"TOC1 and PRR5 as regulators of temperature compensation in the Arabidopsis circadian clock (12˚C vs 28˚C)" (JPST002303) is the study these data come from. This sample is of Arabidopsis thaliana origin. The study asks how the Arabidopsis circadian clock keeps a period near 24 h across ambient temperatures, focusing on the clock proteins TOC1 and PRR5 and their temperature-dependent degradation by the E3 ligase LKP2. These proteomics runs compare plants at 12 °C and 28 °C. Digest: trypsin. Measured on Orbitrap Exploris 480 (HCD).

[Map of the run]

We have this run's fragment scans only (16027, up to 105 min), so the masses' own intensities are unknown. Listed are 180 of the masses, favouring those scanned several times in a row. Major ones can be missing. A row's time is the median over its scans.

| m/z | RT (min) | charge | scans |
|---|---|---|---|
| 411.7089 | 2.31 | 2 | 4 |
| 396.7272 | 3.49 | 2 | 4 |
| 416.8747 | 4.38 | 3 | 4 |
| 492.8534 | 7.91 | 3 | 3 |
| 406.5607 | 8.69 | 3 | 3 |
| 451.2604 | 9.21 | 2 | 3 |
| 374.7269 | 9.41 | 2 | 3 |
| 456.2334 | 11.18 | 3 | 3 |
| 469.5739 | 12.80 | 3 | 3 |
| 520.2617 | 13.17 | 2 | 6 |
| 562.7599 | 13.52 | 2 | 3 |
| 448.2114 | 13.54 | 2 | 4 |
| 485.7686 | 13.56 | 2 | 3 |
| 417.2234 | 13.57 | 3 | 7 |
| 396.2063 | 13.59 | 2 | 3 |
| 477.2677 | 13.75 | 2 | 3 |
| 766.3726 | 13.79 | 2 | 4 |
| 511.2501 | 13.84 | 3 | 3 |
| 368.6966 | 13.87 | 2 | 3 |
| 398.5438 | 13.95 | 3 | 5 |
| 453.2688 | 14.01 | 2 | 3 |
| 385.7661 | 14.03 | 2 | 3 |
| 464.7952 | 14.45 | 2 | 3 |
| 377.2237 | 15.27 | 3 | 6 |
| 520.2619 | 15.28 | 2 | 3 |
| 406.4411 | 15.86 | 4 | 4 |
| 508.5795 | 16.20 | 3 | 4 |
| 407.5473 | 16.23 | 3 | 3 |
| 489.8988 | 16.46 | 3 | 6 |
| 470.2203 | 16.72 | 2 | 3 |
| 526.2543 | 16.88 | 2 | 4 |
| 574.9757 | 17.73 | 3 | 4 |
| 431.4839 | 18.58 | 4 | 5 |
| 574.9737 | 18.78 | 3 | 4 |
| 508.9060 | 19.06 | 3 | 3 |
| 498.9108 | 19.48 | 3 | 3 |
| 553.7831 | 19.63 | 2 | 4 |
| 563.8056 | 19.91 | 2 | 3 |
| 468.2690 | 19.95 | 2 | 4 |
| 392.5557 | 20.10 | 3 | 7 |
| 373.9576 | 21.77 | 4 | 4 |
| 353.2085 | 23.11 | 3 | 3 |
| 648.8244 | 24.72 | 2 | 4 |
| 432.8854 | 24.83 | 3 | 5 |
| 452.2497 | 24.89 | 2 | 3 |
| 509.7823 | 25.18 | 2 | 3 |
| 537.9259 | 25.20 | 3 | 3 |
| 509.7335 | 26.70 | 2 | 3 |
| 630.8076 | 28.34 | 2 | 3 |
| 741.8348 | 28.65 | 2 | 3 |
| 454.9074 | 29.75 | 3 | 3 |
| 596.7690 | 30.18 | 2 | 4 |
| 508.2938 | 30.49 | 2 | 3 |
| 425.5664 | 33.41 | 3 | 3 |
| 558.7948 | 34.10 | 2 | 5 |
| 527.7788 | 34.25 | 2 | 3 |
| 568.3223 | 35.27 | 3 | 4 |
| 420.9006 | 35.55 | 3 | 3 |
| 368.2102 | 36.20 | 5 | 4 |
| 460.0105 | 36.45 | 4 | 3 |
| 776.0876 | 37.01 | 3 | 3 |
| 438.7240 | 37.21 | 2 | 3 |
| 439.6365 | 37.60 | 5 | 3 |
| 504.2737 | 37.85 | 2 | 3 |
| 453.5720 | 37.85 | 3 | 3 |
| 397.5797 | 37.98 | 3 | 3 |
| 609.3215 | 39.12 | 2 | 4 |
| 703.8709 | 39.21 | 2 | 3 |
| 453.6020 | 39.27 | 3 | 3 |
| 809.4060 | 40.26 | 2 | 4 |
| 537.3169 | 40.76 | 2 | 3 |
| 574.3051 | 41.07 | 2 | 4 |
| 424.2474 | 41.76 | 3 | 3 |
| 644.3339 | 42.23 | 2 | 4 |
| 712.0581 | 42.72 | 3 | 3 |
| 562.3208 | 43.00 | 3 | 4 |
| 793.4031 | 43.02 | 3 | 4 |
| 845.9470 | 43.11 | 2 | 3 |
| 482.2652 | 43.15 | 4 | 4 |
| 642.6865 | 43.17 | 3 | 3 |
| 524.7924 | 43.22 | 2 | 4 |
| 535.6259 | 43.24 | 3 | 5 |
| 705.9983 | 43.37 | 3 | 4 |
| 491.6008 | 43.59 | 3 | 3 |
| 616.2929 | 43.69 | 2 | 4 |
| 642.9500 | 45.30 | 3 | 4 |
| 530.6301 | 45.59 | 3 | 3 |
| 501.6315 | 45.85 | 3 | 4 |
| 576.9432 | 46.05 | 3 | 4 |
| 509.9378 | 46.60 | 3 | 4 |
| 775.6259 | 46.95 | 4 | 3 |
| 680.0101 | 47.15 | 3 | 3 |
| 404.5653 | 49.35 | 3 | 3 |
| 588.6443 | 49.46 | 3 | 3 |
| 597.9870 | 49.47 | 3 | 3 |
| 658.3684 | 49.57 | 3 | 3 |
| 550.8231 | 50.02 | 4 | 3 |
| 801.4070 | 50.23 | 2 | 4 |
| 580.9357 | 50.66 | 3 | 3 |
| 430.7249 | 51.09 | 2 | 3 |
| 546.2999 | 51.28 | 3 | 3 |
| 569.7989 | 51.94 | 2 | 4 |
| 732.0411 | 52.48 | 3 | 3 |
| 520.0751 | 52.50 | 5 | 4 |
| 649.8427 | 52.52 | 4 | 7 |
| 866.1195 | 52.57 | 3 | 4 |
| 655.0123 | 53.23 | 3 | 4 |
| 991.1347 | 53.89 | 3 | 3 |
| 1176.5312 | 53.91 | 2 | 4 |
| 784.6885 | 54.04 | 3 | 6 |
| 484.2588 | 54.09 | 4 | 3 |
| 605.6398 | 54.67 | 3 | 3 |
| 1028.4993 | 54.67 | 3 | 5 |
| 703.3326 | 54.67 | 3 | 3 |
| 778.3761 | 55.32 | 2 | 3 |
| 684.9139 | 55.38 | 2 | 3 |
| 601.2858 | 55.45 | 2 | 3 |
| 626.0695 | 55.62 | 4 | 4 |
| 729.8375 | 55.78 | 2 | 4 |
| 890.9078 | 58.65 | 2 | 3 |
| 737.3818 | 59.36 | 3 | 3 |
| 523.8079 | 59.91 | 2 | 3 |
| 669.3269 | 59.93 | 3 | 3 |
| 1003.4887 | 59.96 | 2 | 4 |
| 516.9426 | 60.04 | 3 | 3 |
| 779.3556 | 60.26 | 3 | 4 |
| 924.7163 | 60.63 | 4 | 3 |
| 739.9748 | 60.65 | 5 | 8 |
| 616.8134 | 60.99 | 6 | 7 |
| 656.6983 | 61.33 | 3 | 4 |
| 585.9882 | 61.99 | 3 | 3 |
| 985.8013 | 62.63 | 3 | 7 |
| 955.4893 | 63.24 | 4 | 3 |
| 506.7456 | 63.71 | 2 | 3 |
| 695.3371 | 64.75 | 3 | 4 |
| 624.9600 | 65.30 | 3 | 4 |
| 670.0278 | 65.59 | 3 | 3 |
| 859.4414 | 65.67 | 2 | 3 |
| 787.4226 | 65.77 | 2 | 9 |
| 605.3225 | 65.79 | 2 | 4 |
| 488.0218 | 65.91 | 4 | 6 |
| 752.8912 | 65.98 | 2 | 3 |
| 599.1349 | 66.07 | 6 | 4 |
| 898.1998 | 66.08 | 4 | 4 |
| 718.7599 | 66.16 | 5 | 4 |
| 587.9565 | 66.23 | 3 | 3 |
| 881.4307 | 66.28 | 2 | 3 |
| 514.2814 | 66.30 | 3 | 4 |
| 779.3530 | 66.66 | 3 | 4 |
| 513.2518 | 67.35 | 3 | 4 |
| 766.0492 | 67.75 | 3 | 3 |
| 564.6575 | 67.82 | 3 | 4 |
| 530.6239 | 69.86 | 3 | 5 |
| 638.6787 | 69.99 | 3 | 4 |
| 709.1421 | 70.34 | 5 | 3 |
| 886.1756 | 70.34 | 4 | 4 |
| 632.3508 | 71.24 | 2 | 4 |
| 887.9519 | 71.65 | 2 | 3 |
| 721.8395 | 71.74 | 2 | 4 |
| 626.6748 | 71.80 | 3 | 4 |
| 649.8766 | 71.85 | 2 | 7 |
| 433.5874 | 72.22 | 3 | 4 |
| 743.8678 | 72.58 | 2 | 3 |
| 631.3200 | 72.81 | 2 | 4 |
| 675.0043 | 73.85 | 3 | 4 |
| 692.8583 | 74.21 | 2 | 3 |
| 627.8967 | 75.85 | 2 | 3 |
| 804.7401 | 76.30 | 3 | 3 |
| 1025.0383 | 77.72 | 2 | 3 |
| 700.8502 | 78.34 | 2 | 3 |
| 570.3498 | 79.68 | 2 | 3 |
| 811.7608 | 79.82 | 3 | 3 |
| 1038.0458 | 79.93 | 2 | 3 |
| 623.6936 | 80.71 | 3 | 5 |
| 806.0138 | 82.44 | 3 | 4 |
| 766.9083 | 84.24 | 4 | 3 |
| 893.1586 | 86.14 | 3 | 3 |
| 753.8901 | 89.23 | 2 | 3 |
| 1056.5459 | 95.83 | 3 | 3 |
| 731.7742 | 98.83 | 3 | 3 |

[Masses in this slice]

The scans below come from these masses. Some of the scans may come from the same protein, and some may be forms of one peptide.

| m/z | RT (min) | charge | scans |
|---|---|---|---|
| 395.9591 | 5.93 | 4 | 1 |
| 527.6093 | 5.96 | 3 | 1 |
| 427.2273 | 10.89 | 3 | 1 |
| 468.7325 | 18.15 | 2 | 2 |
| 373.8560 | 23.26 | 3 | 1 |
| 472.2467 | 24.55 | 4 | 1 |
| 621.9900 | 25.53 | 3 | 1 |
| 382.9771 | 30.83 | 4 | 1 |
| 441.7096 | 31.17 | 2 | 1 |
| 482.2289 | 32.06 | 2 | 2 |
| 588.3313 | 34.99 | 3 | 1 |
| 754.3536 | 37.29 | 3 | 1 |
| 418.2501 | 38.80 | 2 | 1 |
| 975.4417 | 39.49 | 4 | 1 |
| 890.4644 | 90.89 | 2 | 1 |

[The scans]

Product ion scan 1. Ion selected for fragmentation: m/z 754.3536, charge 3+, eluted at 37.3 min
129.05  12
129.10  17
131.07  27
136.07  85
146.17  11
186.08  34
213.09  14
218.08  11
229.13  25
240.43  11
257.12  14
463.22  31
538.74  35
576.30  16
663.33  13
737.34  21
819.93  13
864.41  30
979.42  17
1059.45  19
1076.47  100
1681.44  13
Sequence: GAGAPGSAPAPSTYPDNSSLSSNR (0.90)
From: Eukaryotic translation initiation factor 4G (EIF4G, Q76E23)
Marked peaks:
y10: 1076.47
Imm-Y: 136.07
y10++: 538.74
b3: 186.08
y4: 463.22
y8: 864.41
a4: 229.13
b10: 737.34
y10-NH3: 1059.45
y9: 979.42
y5: 576.30
b4: 257.12
PD internal: 213.09
y6: 663.33

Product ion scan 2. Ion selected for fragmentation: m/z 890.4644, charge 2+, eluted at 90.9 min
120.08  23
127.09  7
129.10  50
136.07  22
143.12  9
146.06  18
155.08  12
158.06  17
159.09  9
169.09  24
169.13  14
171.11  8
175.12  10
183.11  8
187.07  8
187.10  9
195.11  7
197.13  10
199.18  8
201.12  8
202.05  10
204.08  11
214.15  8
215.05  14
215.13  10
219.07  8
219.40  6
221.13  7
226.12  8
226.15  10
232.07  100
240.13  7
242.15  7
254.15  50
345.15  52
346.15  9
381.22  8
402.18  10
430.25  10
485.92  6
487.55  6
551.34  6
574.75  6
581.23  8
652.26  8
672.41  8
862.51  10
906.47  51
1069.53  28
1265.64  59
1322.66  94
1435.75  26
Sequence: AC(cam)LIGPVYPTFWLSR (0.99)
From: 2-methyl-6-phytyl-1,4-hydroquinone methyltransferase, chloroplastic (VTE3, Q9LY74)
Marked peaks:
b2: 232.07
y11: 1322.66
y10: 1265.64
b3: 345.15
y7: 906.47
GPV internal: 254.15
y8: 1069.53
y12: 1435.75
Imm-F: 120.08
Imm-Y: 136.07
PV-CO internal: 169.13
GP internal: 155.08
a2: 204.08
PV internal: 197.13
y1: 175.12
IG-CO internal: 143.12
Imm-W: 159.09
LS-H2O internal: 183.11
LS internal: 201.12
IG internal: 171.11
GP-CO internal: 127.09

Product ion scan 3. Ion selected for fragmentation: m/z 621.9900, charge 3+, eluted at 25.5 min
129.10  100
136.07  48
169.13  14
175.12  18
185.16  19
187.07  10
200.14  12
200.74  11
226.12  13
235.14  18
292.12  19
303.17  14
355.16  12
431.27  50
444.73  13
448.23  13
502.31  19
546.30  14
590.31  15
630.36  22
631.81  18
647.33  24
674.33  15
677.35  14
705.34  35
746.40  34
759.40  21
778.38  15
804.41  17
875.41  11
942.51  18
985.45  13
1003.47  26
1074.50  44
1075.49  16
Sequence: KYQVGTIADEEQAKQR (0.99)
From: Eukaryotic translation initiation factor 4G (EIF4G, Q76E23)
Marked peaks:
y3: 431.27
Imm-Y: 136.07
y9: 1074.50
y8: 1003.47
y5: 630.36
y6: 759.40
y4: 502.31
y1: 175.12
y14-NH3++: 778.38
y2: 303.17
b6: 677.35
y7++: 444.73
y8-H2O: 985.45

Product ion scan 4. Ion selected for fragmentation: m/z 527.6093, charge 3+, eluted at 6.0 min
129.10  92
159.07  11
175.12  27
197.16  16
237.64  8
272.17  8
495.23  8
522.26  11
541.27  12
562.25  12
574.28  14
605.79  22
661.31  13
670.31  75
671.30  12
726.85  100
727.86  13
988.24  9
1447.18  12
Sequence: KIEEVHRDAAQER (0.90)
From: Eukaryotic translation initiation factor 4G (EIF4G, Q76E23)
Marked peaks:
y12++: 726.85
y11++: 670.31
y1: 175.12
y10++: 605.79
y5: 574.28
y11-H2O++: 661.31
y9++: 541.27
y6-H2O: 671.30

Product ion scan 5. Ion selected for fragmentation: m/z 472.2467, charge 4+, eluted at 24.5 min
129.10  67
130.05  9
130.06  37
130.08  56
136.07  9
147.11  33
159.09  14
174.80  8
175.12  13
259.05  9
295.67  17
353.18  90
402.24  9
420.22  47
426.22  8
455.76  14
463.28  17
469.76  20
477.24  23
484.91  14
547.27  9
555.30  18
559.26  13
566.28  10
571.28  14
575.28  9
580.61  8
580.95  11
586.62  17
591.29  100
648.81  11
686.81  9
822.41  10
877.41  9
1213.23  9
Sequence: LDRRPSNVAGDDRWTK (0.90)
From: Eukaryotic translation initiation factor 4G (EIF4G, Q76E23)
Marked peaks:
b11++: 591.29
y5++: 353.18
y1-H2O: 129.10
y1-NH3: 130.08
b7++: 420.22
y1: 147.11
b8++: 469.76
y4++: 295.67
b13+++: 484.91
Imm-W: 159.09
DRWT internal: 559.26
b12++: 648.81
b7-NH3: 822.41
y7: 877.41
b15+++: 580.61

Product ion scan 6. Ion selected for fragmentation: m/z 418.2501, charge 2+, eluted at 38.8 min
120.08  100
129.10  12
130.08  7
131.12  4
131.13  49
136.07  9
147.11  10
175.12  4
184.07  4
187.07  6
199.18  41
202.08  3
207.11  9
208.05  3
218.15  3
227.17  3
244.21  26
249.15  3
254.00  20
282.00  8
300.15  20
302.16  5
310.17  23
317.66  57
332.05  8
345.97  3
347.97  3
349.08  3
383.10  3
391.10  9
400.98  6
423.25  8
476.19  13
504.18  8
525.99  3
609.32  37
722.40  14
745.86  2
Sequence: LIGELYK (0.85)
From: Eukaryotic translation initiation factor 4G (EIF4G, Q76E23)
Marked peaks:
a2: 199.18
y5: 609.32
y2: 310.17
IGE internal: 300.15
y6: 722.40
y1-H2O: 129.10
y1: 147.11
Imm-Y: 136.07
y3: 423.25
y1-NH3: 130.08
b2: 227.17

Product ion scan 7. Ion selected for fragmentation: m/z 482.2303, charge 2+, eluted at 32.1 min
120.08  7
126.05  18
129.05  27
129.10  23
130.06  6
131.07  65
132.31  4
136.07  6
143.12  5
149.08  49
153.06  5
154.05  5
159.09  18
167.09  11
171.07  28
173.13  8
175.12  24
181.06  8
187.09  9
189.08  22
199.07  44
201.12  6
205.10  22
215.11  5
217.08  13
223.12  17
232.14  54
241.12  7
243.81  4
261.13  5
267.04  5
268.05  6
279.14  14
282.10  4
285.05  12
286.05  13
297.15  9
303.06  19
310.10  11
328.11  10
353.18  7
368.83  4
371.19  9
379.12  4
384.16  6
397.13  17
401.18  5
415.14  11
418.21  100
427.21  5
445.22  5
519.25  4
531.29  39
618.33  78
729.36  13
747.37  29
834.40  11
Sequence: ESESLWGR (0.99)
From: Photosystem II protein D1 (psbA, P83755)
Marked peaks:
y3: 418.21
y5: 618.33
y2: 232.14
b2-H2O: 199.07
y4: 531.29
y6: 747.37
y1: 175.12
a2: 189.08
Imm-W: 159.09
b2: 217.08
y6-H2O: 729.36
y7: 834.40
b4-H2O: 415.14
b3-H2O: 328.11
SL-CO internal: 173.13
SL internal: 201.12
y2-NH3: 215.11

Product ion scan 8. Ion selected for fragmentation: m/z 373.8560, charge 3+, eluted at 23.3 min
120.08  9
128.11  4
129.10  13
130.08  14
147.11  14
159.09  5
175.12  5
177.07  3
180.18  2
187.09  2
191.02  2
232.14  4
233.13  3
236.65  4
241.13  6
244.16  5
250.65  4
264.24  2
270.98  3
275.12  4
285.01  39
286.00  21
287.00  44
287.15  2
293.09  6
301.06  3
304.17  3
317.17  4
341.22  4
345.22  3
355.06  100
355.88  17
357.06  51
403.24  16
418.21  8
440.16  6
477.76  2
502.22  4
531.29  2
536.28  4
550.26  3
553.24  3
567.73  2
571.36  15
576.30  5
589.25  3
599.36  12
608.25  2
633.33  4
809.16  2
Against scan 7, this peptide measures about 156.10 Da heavier. Shared peaks include scan 7's y1, y2, y3 and y4.
Sequence: RESESLWGR (0.85)
From: Photosystem II protein D1 (psbA, P83755)
Marked peaks:
y3: 418.21
y1: 175.12
Imm-W: 159.09
b4: 502.22
y2: 232.14
b5: 589.25
y4: 531.29
b3++: 187.09

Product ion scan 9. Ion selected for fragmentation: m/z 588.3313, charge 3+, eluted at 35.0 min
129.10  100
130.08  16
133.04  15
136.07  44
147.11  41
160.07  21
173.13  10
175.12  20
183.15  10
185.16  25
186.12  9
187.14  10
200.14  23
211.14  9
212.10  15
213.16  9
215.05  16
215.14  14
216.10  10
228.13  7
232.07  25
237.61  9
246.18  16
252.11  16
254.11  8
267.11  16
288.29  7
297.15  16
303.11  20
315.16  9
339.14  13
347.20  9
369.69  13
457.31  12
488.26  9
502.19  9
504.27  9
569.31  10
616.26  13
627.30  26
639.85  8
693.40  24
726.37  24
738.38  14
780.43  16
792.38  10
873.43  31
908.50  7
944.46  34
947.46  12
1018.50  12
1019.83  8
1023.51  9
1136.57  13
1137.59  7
Sequence: AKNVTILDQSPHQLAK (0.90)
From: 2-methyl-6-phytyl-1,4-hydroquinone methyltransferase, chloroplastic (VTE3, Q9LY74)
Marked peaks:
y1-H2O: 129.10
y1: 147.11
y6: 693.40
b2: 200.14
y1-NH3: 130.08
b3-NH3: 297.15
y7: 780.43
y6++: 347.20
y9: 1023.51

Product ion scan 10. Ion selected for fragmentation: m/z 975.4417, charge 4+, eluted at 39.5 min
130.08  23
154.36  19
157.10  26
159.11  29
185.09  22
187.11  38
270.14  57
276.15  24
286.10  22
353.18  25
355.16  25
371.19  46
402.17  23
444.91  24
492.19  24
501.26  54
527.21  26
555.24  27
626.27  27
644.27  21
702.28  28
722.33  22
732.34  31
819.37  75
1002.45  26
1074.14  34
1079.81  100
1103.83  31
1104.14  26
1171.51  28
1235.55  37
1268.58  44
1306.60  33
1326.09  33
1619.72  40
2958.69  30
Sequence: VSTTSDAPTSDSVDTSIDKSTEGSSHASSEISGSSPQEK (0.90)
From: Eukaryotic translation initiation factor 4G (EIF4G, Q76E23)
Marked peaks:
y32+++: 1079.81
y8: 819.37
b3-H2O: 270.14
y4: 501.26
b4-H2O: 371.19
y25++: 1268.58
b2: 187.11
y12: 1235.55
y13: 1306.60
y26++: 1326.09
y7: 732.34
a2: 159.11
SP-CO internal: 157.10
y2: 276.15
y1-NH3: 130.08
y14++: 722.33
SP internal: 185.09
b7-H2O: 644.27

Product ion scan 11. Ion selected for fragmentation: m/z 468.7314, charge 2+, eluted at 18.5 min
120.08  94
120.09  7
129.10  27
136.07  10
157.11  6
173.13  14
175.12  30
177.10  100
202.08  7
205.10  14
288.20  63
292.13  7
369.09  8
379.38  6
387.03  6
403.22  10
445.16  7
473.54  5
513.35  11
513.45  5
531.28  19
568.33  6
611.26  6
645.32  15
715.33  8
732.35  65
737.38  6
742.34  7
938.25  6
Sequence: GFSNQDIR (0.99)
From: Eukaryotic translation initiation factor 4G (EIF4G, Q76E23)
Marked peaks:
a2: 177.10
Imm-F: 120.08
y6: 732.35
y2: 288.20
y1: 175.12
y4: 531.28
y5: 645.32
b2: 205.10
y3: 403.22
y6-NH3: 715.33
SN internal: 202.08
b3: 292.13
SNQD internal: 445.16

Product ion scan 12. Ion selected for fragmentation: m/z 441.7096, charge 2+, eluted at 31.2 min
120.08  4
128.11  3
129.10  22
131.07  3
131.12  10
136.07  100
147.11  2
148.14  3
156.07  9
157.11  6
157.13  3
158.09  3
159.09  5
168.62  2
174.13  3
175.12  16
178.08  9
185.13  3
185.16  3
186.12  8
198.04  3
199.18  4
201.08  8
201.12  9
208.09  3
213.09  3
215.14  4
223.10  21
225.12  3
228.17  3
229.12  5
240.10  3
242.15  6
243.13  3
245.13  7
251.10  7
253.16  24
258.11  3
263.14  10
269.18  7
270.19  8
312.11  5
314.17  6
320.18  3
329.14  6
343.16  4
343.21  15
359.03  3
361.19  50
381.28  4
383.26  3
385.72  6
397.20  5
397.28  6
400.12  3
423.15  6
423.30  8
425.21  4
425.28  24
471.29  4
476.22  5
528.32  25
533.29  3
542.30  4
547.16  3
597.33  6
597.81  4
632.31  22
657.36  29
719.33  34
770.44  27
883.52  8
Sequence: YSGVDWR (0.99)
From: Eukaryotic translation initiation factor 3 subunit D (TIF3D1, P56820)
Marked peaks:
Imm-Y: 136.07
y2: 361.19
y6: 719.33
y5: 632.31
a2: 223.10
y1: 175.12
b2: 251.10
y1-H2O: 157.11
y3: 476.22
Imm-W: 159.09
y1-NH3: 158.09
Probable second peptide in the scan: IQEALLEGKPAR [z=3] - b2 242.15, y3 343.21, y4 471.29, y5 528.32, y6 657.36, y7 770.44, y8 883.52

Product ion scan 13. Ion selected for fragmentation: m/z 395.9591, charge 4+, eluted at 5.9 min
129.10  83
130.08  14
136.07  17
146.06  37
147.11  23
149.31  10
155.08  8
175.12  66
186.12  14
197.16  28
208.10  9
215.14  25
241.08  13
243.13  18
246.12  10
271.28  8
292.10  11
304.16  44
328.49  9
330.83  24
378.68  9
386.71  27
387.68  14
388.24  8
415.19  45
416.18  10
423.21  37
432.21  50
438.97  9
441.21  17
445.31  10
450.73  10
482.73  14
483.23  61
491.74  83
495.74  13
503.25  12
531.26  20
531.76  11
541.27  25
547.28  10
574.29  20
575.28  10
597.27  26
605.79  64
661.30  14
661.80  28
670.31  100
The same neutral mass as scan 4, in a different charge state and at about the same time. Recurring here: scan 4's y1, y5, y9++, y10++ and y11++.
Sequence: KIEEVHRDAAQER (0.99)
From: Eukaryotic translation initiation factor 4G (EIF4G, Q76E23)
Marked peaks:
y11++: 670.31
y8++: 491.74
y1: 175.12
y10++: 605.79
y8-NH3++: 483.23
y3: 432.21
y3-NH3: 415.19
y2: 304.16
y7++: 423.21
y11-NH3++: 661.80
y10-NH3++: 597.27
y9++: 541.27
IE-CO internal: 215.14
b9-NH3++: 531.26
y5: 574.29
IE internal: 243.13
y11-H2O++: 661.30
y8-H2O++: 482.73
b8-NH3++: 495.74
y4: 503.25

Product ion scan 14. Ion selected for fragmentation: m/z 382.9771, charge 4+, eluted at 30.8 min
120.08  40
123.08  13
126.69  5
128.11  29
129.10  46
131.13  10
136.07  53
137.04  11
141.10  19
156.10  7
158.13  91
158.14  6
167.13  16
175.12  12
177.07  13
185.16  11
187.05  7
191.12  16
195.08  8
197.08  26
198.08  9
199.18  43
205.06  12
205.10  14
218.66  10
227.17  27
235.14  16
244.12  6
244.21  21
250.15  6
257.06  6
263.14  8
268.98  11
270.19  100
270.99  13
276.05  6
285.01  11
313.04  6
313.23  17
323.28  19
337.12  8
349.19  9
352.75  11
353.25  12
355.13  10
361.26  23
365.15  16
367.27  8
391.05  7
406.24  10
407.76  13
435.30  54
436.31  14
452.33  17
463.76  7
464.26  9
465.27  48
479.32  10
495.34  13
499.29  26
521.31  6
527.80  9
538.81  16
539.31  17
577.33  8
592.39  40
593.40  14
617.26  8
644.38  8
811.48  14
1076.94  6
Sequence: YVLVKDPSKPQVR (0.90)
From: Eukaryotic translation initiation factor 3 subunit D (TIF3D1, P56820)
Marked peaks:
Imm-Y: 136.07
y4: 499.29
a2: 235.14
y7: 811.48
y1: 175.12
y7++: 406.24
y9++: 527.80
b2: 263.14
y10++: 577.33
y4++: 250.15

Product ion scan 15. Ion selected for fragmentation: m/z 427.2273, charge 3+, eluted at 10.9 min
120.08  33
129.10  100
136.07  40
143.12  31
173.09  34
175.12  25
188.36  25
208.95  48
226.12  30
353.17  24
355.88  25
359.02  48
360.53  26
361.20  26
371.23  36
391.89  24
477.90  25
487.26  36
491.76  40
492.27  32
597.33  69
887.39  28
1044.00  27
Sequence: unidentified

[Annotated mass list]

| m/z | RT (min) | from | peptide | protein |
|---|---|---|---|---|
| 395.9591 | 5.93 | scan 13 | KIEEVHRDAAQER | EIF4G |
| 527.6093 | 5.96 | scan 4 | KIEEVHRDAAQER | EIF4G |
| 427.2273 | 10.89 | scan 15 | unknown | - |
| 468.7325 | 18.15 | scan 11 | GFSNQDIR | EIF4G |
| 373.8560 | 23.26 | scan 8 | RESESLWGR | psbA |
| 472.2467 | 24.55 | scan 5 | LDRRPSNVAGDDRWTK | EIF4G |
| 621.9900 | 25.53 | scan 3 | KYQVGTIADEEQAKQR | EIF4G |
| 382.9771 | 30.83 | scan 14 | YVLVKDPSKPQVR | TIF3D1 |
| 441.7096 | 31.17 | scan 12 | YSGVDWR | TIF3D1 |
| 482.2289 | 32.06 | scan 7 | ESESLWGR | psbA |
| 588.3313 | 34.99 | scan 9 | AKNVTILDQSPHQLAK | VTE3 |
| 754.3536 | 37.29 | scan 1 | GAGAPGSAPAPSTYPDNSSLSSNR | EIF4G |
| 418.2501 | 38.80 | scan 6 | LIGELYK | EIF4G |
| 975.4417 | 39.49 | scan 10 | VSTTSDAPTSDSVDTSIDKSTEGSSHASSEISGSSPQEK | EIF4G |
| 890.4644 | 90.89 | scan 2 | AC(cam)LIGPVYPTFWLSR | VTE3 |

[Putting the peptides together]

- Scans 1, 3, 4, 5, 6, 10, 11 and 13: 7 peptides of Eukaryotic translation initiation factor 4G (EIF4G, Q76E23). These scans cover residues 42-65, 678-716, 980-995, 1082-1097, 1228-1234, 1331-1343 and 1395-1402 of its 1727 residues.
- Scans 2 and 9: 2 peptides of 2-methyl-6-phytyl-1,4-hydroquinone methyltransferase, chloroplastic (VTE3, Q9LY74). These scans cover residues 134-149 and 208-222 of its 338 residues.
- Scans 7 and 8: 2 peptides of Photosystem II protein D1 (psbA, P83755). These scans cover residues 8-16 of its 353 residues.
- Scans 12 and 14: 2 peptides of Eukaryotic translation initiation factor 3 subunit D (TIF3D1, P56820). These scans cover residues 423-429 and 525-537 of its 591 residues.